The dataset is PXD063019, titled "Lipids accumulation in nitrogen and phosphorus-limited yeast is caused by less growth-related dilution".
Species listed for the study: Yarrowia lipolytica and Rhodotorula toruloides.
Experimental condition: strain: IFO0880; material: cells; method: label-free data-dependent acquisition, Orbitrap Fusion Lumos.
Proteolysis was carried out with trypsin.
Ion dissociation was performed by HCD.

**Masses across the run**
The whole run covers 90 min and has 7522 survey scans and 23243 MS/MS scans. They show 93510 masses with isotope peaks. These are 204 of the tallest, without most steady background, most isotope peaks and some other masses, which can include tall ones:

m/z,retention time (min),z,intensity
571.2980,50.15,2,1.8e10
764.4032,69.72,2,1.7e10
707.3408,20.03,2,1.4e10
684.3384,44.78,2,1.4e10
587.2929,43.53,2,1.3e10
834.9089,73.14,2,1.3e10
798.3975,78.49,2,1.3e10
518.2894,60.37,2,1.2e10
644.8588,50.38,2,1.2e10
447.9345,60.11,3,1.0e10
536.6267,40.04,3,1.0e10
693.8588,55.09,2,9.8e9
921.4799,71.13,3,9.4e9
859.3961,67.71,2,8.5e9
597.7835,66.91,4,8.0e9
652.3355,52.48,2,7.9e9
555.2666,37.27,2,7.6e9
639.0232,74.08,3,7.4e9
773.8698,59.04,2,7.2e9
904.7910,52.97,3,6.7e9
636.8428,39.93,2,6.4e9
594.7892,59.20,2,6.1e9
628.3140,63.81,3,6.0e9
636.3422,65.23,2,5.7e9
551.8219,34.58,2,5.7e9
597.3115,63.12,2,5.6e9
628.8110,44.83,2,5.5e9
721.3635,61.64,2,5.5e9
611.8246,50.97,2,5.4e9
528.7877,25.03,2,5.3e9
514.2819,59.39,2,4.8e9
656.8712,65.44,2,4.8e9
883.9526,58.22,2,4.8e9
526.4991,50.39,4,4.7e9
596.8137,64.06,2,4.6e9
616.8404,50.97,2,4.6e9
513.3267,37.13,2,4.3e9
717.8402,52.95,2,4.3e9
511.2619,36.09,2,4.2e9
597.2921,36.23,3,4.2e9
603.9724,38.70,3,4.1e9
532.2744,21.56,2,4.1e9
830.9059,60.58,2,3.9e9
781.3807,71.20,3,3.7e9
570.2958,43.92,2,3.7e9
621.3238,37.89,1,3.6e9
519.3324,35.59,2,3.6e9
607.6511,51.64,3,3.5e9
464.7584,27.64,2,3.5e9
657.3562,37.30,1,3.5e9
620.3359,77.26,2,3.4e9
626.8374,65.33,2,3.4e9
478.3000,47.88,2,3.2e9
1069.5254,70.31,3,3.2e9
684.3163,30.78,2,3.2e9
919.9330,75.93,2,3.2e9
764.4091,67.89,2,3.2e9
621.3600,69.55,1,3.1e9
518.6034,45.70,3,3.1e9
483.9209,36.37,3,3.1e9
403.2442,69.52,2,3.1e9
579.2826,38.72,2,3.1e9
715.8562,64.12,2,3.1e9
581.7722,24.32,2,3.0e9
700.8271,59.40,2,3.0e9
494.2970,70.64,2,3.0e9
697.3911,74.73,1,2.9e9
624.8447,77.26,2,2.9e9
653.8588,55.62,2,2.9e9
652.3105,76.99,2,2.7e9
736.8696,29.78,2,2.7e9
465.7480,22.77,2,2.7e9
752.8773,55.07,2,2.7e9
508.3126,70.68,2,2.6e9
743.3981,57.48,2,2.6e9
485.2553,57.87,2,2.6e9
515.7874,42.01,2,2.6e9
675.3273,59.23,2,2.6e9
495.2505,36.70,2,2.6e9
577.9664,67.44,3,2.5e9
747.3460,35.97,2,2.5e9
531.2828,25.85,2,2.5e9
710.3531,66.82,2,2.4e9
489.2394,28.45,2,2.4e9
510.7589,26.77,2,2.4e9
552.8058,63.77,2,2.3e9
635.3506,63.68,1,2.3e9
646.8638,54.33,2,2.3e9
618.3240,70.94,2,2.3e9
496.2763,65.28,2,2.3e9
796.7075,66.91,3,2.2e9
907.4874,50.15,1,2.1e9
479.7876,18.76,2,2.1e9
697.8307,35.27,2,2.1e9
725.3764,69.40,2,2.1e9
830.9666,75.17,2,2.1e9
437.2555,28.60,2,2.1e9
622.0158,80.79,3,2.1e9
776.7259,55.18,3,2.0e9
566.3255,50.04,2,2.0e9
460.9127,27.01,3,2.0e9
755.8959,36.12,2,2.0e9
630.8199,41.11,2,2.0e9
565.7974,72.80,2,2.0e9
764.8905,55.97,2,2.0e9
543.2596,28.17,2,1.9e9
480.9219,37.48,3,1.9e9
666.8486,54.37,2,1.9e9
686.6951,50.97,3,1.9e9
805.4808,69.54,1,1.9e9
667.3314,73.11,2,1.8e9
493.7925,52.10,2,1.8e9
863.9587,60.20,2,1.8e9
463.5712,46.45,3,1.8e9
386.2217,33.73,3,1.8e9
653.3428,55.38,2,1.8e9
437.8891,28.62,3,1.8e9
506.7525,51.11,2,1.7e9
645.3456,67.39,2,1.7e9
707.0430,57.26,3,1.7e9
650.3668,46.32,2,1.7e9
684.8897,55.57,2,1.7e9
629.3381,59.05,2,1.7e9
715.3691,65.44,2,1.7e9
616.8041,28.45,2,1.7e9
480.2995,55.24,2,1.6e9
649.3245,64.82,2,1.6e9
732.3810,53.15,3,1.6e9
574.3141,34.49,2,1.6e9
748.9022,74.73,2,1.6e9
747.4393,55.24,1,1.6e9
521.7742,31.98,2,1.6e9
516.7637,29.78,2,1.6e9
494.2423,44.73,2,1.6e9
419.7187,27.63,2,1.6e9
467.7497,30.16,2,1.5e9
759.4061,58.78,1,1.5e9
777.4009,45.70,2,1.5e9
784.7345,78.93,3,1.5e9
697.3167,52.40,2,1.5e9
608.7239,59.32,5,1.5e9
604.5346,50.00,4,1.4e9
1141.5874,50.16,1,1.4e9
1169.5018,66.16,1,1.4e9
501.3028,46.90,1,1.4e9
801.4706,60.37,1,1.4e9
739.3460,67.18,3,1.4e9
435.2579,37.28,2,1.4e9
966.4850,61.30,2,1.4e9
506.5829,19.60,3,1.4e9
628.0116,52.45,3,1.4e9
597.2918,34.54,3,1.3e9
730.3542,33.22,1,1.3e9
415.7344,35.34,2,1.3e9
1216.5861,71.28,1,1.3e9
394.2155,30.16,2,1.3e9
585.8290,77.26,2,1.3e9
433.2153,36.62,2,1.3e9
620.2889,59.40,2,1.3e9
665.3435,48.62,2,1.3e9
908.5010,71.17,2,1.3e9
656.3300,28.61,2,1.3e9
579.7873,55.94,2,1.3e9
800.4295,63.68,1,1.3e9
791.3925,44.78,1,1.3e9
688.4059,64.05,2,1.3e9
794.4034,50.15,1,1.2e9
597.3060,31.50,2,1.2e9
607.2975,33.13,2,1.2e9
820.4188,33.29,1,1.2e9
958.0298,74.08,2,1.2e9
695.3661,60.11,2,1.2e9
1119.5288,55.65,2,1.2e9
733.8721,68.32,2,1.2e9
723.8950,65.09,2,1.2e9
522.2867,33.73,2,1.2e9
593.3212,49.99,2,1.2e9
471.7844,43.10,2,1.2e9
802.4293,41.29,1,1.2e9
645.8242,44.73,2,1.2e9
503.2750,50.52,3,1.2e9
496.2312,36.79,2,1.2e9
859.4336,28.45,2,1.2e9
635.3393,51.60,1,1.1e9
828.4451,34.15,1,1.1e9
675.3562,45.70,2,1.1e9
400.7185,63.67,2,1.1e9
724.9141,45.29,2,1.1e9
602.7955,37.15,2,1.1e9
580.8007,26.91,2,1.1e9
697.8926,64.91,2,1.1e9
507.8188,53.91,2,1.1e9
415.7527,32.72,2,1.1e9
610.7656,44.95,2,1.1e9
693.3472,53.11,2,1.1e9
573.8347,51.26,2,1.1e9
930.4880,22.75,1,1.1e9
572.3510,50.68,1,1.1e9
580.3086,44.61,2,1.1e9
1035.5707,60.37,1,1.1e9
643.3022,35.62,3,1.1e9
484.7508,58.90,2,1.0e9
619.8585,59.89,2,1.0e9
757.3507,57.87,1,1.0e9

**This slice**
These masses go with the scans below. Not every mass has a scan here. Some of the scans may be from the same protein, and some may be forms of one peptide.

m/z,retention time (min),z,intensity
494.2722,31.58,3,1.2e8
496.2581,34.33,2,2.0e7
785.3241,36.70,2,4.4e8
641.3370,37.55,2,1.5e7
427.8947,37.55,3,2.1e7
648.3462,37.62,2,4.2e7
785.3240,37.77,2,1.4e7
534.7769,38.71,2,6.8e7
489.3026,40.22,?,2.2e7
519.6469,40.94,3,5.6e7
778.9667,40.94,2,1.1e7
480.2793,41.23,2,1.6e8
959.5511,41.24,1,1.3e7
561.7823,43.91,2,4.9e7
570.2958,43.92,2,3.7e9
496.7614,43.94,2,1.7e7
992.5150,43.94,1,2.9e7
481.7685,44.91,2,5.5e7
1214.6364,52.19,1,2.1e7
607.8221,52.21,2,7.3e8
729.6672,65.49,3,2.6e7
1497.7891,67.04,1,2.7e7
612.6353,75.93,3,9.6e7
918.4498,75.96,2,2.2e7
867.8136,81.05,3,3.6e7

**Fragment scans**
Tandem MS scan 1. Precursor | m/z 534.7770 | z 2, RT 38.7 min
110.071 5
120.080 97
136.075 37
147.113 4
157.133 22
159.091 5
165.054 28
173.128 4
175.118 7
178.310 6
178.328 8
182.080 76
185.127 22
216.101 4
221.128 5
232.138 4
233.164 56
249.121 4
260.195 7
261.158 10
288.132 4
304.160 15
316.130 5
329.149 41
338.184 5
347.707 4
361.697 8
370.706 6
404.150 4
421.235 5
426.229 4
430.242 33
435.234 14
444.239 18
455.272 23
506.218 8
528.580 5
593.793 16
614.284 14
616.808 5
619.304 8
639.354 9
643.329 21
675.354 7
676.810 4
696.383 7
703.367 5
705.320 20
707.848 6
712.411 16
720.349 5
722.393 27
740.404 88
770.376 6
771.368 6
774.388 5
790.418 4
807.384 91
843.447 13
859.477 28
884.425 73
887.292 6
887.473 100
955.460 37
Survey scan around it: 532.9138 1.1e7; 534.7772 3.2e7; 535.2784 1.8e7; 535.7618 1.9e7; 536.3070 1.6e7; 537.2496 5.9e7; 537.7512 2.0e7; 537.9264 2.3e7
Candidates:
  LANRPSTFY | firm
Peaks accounted for:
182.080	y1
329.149	y2
614.284	y5
770.376	y6
884.425	y7
955.460	y8
185.127	b2
455.272	b4
639.354	b6
740.404	b7
370.706	b7 2+
887.473	b8
444.239	b8 2+
722.393	b7-H2O
361.697	b7-H2O 2+
435.234	b8-H2O 2+
157.133	a2
712.411	a7
859.477	a8
221.128	internal TF-CO
249.121	internal TF
120.080	imm. F
136.075	imm. Y

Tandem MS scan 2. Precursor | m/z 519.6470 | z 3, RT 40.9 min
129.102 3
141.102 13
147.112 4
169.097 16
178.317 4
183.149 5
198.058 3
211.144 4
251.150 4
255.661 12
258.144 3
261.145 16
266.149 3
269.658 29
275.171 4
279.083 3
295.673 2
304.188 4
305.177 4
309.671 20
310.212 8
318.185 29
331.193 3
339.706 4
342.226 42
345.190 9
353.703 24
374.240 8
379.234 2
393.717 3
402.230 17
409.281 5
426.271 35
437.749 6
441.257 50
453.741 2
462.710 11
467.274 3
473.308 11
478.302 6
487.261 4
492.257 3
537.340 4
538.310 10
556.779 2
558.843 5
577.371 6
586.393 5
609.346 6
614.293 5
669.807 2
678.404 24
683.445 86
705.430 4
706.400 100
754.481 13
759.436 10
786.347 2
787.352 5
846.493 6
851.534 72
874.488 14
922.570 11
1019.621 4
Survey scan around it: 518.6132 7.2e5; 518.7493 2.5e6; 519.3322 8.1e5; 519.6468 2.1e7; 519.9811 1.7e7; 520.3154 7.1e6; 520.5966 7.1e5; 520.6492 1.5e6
Candidates:
  LRGNPPAPAPIVVQK | firm
Peaks accounted for:
147.112	y1
275.171	y2
374.240	y3
473.308	y4
586.393	y5
683.445	y6
342.226	y6 2+
754.481	y7
851.534	y8
426.271	y8 2+
922.570	y9
1019.621	y10
558.843	y11 2+
441.257	b4
538.310	b5
269.658	b5 2+
318.185	b6 2+
706.400	b7
353.703	b7 2+
402.230	b8 2+
874.488	b9
437.749	b9 2+
129.102	y1-H2O
258.144	y2-NH3
261.145	b5-NH3 2+
309.671	b6-NH3 2+
345.190	b7-NH3 2+
393.717	b8-NH3 2+
678.404	a7
846.493	a9
141.102	internal PA-CO
169.097	internal PA
183.149	internal PI-CO
211.144	internal PI
266.149	internal PPA
310.212	internal PIV
379.234	internal PAPI
409.281	internal PIVV
478.302	internal PAPIV
537.340	internal PIVVQ
577.371	internal PAPIVV

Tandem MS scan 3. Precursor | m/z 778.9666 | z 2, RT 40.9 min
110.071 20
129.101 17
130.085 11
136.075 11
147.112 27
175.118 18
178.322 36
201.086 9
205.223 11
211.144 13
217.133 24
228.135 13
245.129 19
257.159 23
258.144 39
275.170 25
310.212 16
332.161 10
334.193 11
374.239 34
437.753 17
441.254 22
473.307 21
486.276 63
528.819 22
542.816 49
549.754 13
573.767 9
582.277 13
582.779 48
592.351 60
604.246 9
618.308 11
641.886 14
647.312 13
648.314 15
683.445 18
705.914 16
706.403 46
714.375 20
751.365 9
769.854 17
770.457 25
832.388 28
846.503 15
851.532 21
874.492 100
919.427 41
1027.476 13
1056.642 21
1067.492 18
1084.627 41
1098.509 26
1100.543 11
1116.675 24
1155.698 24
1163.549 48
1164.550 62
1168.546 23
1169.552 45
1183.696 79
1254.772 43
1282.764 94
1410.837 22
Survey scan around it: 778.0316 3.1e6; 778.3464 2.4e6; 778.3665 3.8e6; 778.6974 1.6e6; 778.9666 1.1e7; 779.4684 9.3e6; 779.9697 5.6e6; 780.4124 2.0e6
The same neutral mass as scan 2, at another charge and at about the same time. Shared peaks include scan 2's b9, b9 2+, y1, y2, y3, y4, y6 and y8.
Candidates:
  LRGNPPAPAPIVVQK | firm
Peaks accounted for:
147.112	y1
275.170	y2
374.239	y3
473.307	y4
683.445	y6
851.532	y8
1116.675	y11
441.254	b4
706.403	b7
874.492	b9
437.753	b9 2+
486.276	b10 2+
1084.627	b11
542.816	b11 2+
1183.696	b12
592.351	b12 2+
1282.764	b13
641.886	b13 2+
1410.837	b14
705.914	b14 2+
129.101	y1-H2O
130.085	y1-NH3
257.159	y2-H2O
258.144	y2-NH3
1155.698	a12
1254.772	a13
770.457	parent-NH3 2+
211.144	internal PI
228.135	internal VQ
310.212	internal PIV

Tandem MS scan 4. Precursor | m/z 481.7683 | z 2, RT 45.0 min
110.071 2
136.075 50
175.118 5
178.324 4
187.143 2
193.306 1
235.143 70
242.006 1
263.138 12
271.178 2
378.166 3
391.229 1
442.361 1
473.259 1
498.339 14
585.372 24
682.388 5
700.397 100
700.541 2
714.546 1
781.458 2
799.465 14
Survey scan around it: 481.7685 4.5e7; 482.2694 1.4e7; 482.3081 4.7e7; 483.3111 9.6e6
Candidates:
  YVDSPLIR | firm
Peaks accounted for:
175.118	y1
498.339	y4
585.372	y5
700.397	y6
799.465	y7
263.138	b2
378.166	b3
271.178	y2-NH3
682.388	y6-H2O
781.458	y7-H2O
391.229	y7-H2O 2+
235.143	a2
473.259	parent-NH3 2+
136.075	imm. Y

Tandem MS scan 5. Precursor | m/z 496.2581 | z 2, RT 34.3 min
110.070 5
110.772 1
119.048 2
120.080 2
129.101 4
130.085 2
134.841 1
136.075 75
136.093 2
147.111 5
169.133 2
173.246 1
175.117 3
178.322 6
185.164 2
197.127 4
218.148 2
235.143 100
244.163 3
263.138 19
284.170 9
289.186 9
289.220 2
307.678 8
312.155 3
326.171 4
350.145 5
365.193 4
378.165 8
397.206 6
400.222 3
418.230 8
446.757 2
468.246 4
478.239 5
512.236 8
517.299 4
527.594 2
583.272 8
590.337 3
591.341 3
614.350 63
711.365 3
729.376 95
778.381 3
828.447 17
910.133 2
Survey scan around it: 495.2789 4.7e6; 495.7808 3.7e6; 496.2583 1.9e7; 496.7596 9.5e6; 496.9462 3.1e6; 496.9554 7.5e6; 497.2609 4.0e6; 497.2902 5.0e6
Candidates:
  YVDPVEAAK | firm
Peaks accounted for:
147.111	y1
218.148	y2
289.186	y3
418.230	y4
517.299	y5
614.350	y6
307.678	y6 2+
729.376	y7
365.193	y7 2+
828.447	y8
263.138	b2
378.165	b3
129.101	y1-H2O
130.085	y1-NH3
400.222	y4-H2O
711.365	y7-H2O
235.143	a2
169.133	internal PV-CO
197.127	internal PV
312.155	internal VDP
326.171	internal PVE
397.206	internal PVEA
468.246	internal PVEAA
136.075	imm. Y

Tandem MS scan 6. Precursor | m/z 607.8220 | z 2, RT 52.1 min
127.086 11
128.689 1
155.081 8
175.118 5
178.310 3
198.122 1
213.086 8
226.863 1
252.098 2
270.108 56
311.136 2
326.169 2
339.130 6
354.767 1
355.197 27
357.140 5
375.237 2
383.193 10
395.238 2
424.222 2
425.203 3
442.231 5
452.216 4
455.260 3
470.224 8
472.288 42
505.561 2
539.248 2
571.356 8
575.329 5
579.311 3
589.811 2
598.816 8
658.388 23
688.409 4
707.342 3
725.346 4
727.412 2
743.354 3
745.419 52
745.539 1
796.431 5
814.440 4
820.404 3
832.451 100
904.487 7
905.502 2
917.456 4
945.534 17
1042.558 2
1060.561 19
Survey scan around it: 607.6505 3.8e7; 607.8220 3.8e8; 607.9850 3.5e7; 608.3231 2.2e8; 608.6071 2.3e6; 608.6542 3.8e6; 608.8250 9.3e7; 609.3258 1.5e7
Candidates:
  GPDLSSSVPSLR | firm
Peaks accounted for:
175.118	y1
375.237	y3
472.288	y4
571.356	y5
658.388	y6
745.419	y7
832.451	y8
945.534	y9
1060.561	y10
579.311	y11 2+
155.081	b2
270.108	b3
383.193	b4
470.224	b5
743.354	b8
455.260	y4-NH3
727.412	y7-H2O
814.440	y8-H2O
1042.558	y10-H2O
252.098	b3-H2O
452.216	b5-H2O
539.248	b6-H2O
725.346	b8-H2O
127.086	a2
355.197	a4
442.231	a5
598.816	parent-H2O 2+
213.086	internal PD
326.169	internal PDL
Apparently also in the isolation window: IRYAALTDPTQLDSEK (3+, m/z 607.65): b5 575.329, b6 688.409, y7 820.404, b8 904.487, y8 917.456

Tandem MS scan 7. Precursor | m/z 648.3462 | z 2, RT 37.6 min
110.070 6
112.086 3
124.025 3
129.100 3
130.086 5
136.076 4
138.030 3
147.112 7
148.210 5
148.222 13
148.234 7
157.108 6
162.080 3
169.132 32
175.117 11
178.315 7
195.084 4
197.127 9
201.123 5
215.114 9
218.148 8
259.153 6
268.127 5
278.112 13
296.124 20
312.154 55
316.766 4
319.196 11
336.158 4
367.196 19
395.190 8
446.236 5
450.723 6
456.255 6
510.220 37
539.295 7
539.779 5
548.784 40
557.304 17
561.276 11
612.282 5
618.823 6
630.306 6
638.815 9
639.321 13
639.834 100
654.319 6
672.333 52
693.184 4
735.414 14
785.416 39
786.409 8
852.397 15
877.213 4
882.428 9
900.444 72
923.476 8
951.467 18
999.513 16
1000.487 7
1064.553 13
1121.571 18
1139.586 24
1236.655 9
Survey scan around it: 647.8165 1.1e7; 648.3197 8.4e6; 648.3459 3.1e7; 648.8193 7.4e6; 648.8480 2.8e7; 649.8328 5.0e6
Candidates:
  RFQEYQVIGR | firm
Peaks accounted for:
175.117	y1
735.414	y6
1139.586	y9
561.276	b4
852.397	b6
951.467	b7
1064.553	b8
1121.571	b9
157.108	y1-H2O
215.114	y2-NH3
923.476	a7
639.834	parent-NH3 2+
112.086	imm. R-NH3
136.076	imm. Y

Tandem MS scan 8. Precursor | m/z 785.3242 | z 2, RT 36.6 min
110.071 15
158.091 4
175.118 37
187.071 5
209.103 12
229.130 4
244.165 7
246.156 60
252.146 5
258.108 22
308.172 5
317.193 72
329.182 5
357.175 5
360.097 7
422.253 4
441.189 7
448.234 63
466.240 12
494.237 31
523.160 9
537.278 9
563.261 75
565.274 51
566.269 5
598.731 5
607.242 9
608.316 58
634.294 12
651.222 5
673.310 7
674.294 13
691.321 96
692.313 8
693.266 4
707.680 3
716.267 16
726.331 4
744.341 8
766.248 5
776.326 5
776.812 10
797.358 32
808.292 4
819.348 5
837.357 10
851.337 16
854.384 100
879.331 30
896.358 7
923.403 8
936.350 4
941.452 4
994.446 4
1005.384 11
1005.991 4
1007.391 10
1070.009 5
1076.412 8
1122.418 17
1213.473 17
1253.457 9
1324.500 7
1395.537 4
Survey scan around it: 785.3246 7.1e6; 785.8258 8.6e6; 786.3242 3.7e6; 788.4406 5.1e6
Candidates:
  ADAVHAC[+47.9847]YQDMAAR | good
Peaks accounted for:
175.118	y1
246.156	y2
317.193	y3
448.234	y4
563.261	y5
691.321	y6
854.384	y7
1005.384	y8
1076.412	y9
1213.473	y10
607.242	y10 2+
187.071	b2
258.108	b3
357.175	b4
494.237	b5
565.274	b6
716.267	b7
879.331	b8
1007.391	b9
1122.418	b10
1253.457	b11
1324.500	b12
1395.537	b13
158.091	y1-NH3
229.130	y2-NH3
673.310	y6-H2O
674.294	y6-NH3
837.357	y7-NH3
598.731	y10-NH3 2+
329.182	a4
466.240	a5
537.278	a6
851.337	a8
776.326	parent-H2O 2+
776.812	parent-NH3 2+
209.103	internal HA
308.172	internal AVH
360.097	internal HAC[+47.9847]
523.160	internal HAC[+47.9847]Y
110.071	imm. H

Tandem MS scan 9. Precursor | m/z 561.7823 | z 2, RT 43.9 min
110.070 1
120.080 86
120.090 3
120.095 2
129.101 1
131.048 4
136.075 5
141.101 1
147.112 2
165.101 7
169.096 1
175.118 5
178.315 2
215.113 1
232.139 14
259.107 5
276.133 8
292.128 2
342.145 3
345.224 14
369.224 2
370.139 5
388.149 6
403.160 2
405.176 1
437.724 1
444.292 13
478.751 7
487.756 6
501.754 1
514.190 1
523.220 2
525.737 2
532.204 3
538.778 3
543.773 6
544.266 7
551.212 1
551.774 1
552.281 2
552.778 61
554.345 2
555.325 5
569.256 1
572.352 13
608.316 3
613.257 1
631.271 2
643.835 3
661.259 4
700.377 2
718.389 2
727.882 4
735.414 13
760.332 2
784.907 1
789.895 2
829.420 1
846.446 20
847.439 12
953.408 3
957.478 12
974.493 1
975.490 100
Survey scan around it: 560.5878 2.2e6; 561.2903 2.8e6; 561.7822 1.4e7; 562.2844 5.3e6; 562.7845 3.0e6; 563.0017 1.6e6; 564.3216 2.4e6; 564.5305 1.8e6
Candidates: unidentified

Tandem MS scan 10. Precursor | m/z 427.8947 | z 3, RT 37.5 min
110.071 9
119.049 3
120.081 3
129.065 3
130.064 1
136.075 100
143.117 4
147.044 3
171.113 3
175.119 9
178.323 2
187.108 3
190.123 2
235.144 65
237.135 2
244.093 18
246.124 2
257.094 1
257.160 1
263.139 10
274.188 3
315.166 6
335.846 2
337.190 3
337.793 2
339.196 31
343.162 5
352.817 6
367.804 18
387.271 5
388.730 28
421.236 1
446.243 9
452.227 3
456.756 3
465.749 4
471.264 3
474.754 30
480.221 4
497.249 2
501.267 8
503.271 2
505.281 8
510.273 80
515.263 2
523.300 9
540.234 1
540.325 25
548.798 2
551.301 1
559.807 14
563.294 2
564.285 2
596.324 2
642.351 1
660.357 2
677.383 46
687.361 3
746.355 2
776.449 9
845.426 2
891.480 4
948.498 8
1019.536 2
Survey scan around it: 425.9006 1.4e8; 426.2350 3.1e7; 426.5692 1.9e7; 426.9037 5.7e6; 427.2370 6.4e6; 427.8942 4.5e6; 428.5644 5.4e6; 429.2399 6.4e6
Candidates:
  YVAGDVHH[+15.9949]LVR | good
Peaks accounted for:
175.119	y1
274.188	y2
387.271	y3
540.325	y4
677.383	y5
339.196	y5 2+
776.449	y6
388.730	y6 2+
891.480	y7
446.243	y7 2+
948.498	y8
474.754	y8 2+
1019.536	y9
510.273	y9 2+
559.807	y10 2+
263.139	b2
257.160	y2-NH3
523.300	y4-NH3
660.357	y5-NH3
465.749	y8-H2O 2+
501.267	y9-H2O 2+
235.144	a2
129.065	internal AG
143.117	internal VA-CO
171.113	internal VA
237.135	internal VH
244.093	internal AGD
343.162	internal VAGD
503.271	internal VHH[+15.9949]L
110.071	imm. H
136.075	imm. Y

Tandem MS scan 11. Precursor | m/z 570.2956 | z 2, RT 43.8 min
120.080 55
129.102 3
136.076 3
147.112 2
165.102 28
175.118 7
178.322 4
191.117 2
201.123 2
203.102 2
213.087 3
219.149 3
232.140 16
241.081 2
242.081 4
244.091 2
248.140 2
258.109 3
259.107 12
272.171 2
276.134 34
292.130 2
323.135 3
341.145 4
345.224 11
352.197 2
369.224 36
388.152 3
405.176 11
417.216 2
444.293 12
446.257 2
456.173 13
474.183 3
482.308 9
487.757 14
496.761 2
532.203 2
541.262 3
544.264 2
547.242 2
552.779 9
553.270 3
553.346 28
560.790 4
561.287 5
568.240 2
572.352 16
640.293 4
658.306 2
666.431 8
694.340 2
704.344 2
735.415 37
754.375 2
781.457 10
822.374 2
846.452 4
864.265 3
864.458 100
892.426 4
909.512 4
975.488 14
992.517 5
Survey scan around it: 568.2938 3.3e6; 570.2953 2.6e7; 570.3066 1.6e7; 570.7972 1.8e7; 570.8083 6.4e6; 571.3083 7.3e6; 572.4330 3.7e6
Against scan 7, the neutral mass is about 156.10 Da lighter. Recurring here: scan 7's y1 and y6. Shifted by that mass: scan 7's b4 to 405.176 (b3 here).
Candidates:
  FQEYQVIGR | firm
Peaks accounted for:
175.118	y1
232.140	y2
345.224	y3
444.293	y4
572.352	y5
735.415	y6
864.458	y7
992.517	y8
496.761	y8 2+
276.134	b2
405.176	b3
568.240	b4
846.452	y7-H2O
975.488	y8-NH3
487.757	y8-H2O 2+
259.107	b2-NH3
388.152	b3-NH3
248.140	a2
561.287	parent-H2O 2+
258.109	internal QE
292.130	internal YQ
120.080	imm. F
136.076	imm. Y
Apparently also in the isolation window: ETQDIALPPR (2+, m/z 570.31): y2 272.171, y3 369.224, b4 474.183, y4 482.308, y5 553.346, b6 658.306, y6 666.431, y7 781.457, y8 909.512

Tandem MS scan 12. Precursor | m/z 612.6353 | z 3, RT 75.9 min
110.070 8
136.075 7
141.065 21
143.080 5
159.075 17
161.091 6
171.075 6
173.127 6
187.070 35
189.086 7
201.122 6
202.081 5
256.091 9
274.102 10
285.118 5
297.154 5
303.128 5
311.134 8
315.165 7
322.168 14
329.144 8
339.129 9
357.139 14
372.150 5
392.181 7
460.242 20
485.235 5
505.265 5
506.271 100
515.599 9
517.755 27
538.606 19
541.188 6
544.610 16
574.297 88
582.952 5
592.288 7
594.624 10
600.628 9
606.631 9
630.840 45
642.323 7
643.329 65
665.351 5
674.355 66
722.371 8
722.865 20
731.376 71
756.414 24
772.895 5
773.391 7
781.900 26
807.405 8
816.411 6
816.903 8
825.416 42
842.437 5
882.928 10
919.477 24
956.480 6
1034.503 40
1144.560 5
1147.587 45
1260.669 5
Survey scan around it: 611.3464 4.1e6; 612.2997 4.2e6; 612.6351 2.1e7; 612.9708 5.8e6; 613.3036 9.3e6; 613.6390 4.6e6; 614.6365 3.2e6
Candidates:
  ADSTNSILDYIHPSFR | firm
Peaks accounted for:
506.271	y4
643.329	y5
322.168	y5 2+
756.414	y6
919.477	y7
460.242	y7 2+
1034.503	y8
517.755	y8 2+
1147.587	y9
574.297	y9 2+
1260.669	y10
630.840	y10 2+
674.355	y11 2+
731.376	y12 2+
781.900	y13 2+
825.416	y14 2+
882.928	y15 2+
187.070	b2
274.102	b3
665.351	y11-H2O 2+
722.371	y12-H2O 2+
722.865	y12-NH3 2+
772.895	y13-H2O 2+
773.391	y13-NH3 2+
816.411	y14-H2O 2+
816.903	y14-NH3 2+
256.091	b3-H2O
357.139	b4-H2O
159.075	a2
606.631	parent-H2O 3+
161.091	internal ST-CO
171.075	internal ST-H2O
173.127	internal SI-CO
189.086	internal ST
201.122	internal SI
202.081	internal NS
285.118	internal STN-H2O
297.154	internal NSI-H2O
303.128	internal STN
315.165	internal NSI
392.181	internal LDY
505.265	internal ILDY
110.070	imm. H
136.075	imm. Y

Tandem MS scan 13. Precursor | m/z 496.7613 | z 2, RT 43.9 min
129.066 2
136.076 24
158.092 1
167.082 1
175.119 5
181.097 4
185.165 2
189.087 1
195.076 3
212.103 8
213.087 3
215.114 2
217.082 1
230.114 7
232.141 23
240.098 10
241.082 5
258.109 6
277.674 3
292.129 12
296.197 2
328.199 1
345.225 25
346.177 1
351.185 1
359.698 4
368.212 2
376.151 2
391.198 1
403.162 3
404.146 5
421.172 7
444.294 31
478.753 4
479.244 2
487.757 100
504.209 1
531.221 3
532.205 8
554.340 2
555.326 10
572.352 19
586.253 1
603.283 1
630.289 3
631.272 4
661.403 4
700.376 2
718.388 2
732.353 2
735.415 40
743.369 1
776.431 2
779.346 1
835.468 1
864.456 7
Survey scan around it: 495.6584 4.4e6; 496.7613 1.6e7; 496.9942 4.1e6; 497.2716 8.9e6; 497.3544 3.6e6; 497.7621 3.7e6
Against scan 11, the neutral mass is about 147.07 Da lighter. The two peak together, so the shorter may have broken off the longer in the ion source. Shared peaks include scan 11's y1, y2, y3, y4, y5, y6 and y7. Shifted by that mass: that scan's b3 to 258.109 (b2 here), b4 to 421.172 (b3 here).
Candidates:
  QEYQVIGR | firm
Peaks accounted for:
175.119	y1
232.141	y2
345.225	y3
444.294	y4
572.352	y5
735.415	y6
368.212	y6 2+
864.456	y7
258.109	b2
421.172	b3
158.092	y1-NH3
215.114	y2-NH3
328.199	y3-NH3
555.326	y5-NH3
718.388	y6-NH3
359.698	y6-NH3 2+
240.098	b2-H2O
241.082	b2-NH3
403.162	b3-H2O
404.146	b3-NH3
531.221	b4-H2O
532.205	b4-NH3
630.289	b5-H2O
631.272	b5-NH3
743.369	b6-H2O
230.114	a2
487.757	parent-H2O 2+
292.129	internal YQ
391.198	internal YQV
136.076	imm. Y

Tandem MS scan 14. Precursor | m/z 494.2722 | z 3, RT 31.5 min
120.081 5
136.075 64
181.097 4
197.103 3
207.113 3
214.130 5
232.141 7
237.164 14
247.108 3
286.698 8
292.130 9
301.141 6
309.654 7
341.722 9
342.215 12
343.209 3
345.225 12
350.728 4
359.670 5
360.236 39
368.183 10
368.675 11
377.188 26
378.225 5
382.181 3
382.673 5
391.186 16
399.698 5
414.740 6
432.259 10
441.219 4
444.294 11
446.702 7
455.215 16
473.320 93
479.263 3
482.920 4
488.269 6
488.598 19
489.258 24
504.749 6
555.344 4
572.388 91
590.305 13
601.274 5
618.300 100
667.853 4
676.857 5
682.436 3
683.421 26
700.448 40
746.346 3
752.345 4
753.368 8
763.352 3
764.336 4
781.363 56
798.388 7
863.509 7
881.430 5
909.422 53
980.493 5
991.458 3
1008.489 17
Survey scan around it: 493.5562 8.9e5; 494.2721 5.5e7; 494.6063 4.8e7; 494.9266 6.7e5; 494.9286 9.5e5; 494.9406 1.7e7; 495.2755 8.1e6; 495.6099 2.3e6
Candidates:
  GRFQEYQVIGRK | firm
Peaks accounted for:
360.236	y3
473.320	y4
237.164	y4 2+
572.388	y5
286.698	y5 2+
700.448	y6
350.728	y6 2+
863.509	y7
432.259	y7 2+
214.130	b2
489.258	b4
618.300	b5
309.654	b5 2+
781.363	b6
391.186	b6 2+
909.422	b7
455.215	b7 2+
1008.489	b8
504.749	b8 2+
667.853	b11 2+
343.209	y3-NH3
683.421	y6-NH3
342.215	y6-NH3 2+
197.103	b2-NH3
601.274	b5-NH3
301.141	b5-NH3 2+
763.352	b6-H2O
764.336	b6-NH3
382.181	b6-H2O 2+
382.673	b6-NH3 2+
446.702	b7-NH3 2+
991.458	b8-NH3
590.305	a5
753.368	a6
881.430	a7
980.493	a8
488.269	parent-H2O 3+
488.598	parent-NH3 3+
292.130	internal YQ
120.081	imm. F
136.075	imm. Y

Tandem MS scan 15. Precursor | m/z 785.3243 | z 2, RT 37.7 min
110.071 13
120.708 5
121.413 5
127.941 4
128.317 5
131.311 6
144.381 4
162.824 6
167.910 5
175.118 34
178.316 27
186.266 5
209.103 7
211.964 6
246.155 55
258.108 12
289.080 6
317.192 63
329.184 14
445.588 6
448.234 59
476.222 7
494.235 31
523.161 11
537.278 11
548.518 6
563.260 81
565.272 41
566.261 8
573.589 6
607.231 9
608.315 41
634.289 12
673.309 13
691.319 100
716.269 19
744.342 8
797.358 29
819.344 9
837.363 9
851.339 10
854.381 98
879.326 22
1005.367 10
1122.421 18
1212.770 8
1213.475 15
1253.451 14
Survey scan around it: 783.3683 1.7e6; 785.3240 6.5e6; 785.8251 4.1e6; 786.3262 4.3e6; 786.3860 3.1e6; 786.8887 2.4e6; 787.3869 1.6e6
Same precursor as scan 8. Shared peaks include that scan's y3, y4, y5, y6, y7, y8, y10 and y10 2+.
Candidates:
  ADAVHAC[+47.9847]YQDMAAR | good
Peaks accounted for:
175.118	y1
246.155	y2
317.192	y3
448.234	y4
563.260	y5
691.319	y6
854.381	y7
1005.367	y8
1213.475	y10
607.231	y10 2+
258.108	b3
494.235	b5
565.272	b6
716.269	b7
879.326	b8
1122.421	b10
1253.451	b11
673.309	y6-H2O
837.363	y7-NH3
476.222	b5-H2O
537.278	a6
851.339	a8
209.103	internal HA
523.161	internal HAC[+47.9847]Y
110.071	imm. H

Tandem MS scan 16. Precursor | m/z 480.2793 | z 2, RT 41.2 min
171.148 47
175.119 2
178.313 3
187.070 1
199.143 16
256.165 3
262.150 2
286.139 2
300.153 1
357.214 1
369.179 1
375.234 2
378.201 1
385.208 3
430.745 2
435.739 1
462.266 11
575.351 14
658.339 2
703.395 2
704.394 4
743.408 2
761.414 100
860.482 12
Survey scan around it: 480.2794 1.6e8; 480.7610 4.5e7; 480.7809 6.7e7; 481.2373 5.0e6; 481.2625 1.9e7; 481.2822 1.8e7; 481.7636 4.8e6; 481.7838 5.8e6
Candidates:
  VVGEISISR | firm
Peaks accounted for:
175.119	y1
262.150	y2
375.234	y3
462.266	y4
575.351	y5
704.394	y6
761.414	y7
860.482	y8
430.745	y8 2+
199.143	b2
256.165	b3
385.208	b4
743.408	y7-H2O
171.148	a2
357.214	a4
187.070	internal GE
286.139	internal VGE
300.153	internal GEI

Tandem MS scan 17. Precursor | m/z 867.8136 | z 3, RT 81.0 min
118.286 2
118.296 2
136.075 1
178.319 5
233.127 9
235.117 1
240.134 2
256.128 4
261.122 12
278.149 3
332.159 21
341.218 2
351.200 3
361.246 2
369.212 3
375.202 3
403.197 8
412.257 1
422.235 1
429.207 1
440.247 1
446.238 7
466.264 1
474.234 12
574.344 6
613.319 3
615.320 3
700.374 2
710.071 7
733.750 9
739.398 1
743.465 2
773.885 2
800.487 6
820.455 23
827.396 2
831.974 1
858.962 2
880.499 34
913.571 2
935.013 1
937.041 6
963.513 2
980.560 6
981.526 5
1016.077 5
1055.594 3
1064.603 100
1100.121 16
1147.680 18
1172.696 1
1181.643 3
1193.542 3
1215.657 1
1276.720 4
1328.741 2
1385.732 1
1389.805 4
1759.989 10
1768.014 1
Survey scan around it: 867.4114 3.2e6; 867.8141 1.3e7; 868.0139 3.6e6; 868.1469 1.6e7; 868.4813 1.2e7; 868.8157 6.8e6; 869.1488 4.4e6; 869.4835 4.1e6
Candidates:
  AAPYAPASLPSSVLEPHLGPTAITIK | firm
Peaks accounted for:
361.246	y3
743.465	y7
800.487	y8
913.571	y9
1147.680	y11
574.344	y11 2+
1276.720	y12
1389.805	y13
831.974	y16 2+
1759.989	y17
880.499	y17 2+
937.041	y18 2+
980.560	y19 2+
1016.077	y20 2+
1064.603	y21 2+
1100.121	y22 2+
1181.643	y23 2+
820.455	y24 3+
240.134	b3
403.197	b4
474.234	b5
1055.594	y21-H2O 2+
375.202	a4
446.238	a5
233.127	internal PY-CO
235.117	internal PH
256.128	internal PAS
261.122	internal PY
332.159	internal APY
369.212	internal PASL
466.264	internal PASLP
613.319	internal PSSVLE
136.075	imm. Y

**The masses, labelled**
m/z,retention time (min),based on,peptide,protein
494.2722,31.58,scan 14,GRFQEYQVIGRK,60S ribosomal protein L20 (A0A061BNJ5)
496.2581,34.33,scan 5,YVDPVEAAK,AAA domain (Dynein-related subfamily)-domain containing protein (A0A2T0A2P8)
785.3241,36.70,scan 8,ADAVHAC[+47.9847]YQDMAAR,60S ribosomal protein L20 (A0A061BNJ5)
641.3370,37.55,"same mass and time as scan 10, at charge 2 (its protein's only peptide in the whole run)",YVAGDVHH[+15.9949]LVR,C-8 sterol isomerase (A0A061B4J6) (rests on one peptide)
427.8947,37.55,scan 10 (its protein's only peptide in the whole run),YVAGDVHH[+15.9949]LVR,C-8 sterol isomerase (A0A061B4J6) (rests on one peptide)
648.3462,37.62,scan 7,RFQEYQVIGR,60S ribosomal protein L20 (A0A061BNJ5)
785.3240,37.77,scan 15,ADAVHAC[+47.9847]YQDMAAR,60S ribosomal protein L20 (A0A061BNJ5)
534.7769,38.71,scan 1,LANRPSTFY,60S ribosomal protein L20 (A0A061BNJ5)
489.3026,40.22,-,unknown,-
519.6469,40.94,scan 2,LRGNPPAPAPIVVQK,aspartate kinase (A0A061B704)
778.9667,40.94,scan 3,LRGNPPAPAPIVVQK,aspartate kinase (A0A061B704)
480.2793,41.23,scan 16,VVGEISISR,aspartate kinase (A0A061B704)
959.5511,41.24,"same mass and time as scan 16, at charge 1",VVGEISISR,aspartate kinase (A0A061B704)
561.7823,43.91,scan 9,unknown,-
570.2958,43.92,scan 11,FQEYQVIGR,60S ribosomal protein L20 (A0A061BNJ5)
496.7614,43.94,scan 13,QEYQVIGR,60S ribosomal protein L20 (A0A061BNJ5)
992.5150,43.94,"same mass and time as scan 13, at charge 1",QEYQVIGR,60S ribosomal protein L20 (A0A061BNJ5)
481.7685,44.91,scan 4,YVDSPLIR,AAA domain (Dynein-related subfamily)-domain containing protein (A0A2T0A2P8)
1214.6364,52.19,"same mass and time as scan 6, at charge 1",GPDLSSSVPSLR,aspartate kinase (A0A061B704)
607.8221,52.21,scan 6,GPDLSSSVPSLR,aspartate kinase (A0A061B704)
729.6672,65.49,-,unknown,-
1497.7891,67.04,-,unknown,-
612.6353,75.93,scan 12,ADSTNSILDYIHPSFR,AAA domain (Dynein-related subfamily)-domain containing protein (A0A2T0A2P8)
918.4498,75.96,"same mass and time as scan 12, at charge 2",ADSTNSILDYIHPSFR,AAA domain (Dynein-related subfamily)-domain containing protein (A0A2T0A2P8)
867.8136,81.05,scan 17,AAPYAPASLPSSVLEPHLGPTAITIK,aspartate kinase (A0A061B704)

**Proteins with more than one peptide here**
- Scans 1, 7, 8, 11, 13, 14 and 15: 6 peptides of 60S ribosomal protein L20 (FGENESH: predicted gene_13.173, A0A061BNJ5). These scans cover residues 2-13, 100-113 and 164-172 of its 172 residues.
- Scans 2, 3, 6, 16 and 17: 4 peptides of aspartate kinase (RHTO0S_10e05798g, A0A061B704). These scans cover residues 7-21, 81-92, 413-438 and 504-512 of its 586 residues.
- Scans 4, 5 and 12: 3 peptides of AAA domain (Dynein-related subfamily)-domain containing protein (AAT19DRAFT_9623, A0A2T0A2P8). These scans cover residues 275-283, 610-625 and 877-884 of its 1467 residues.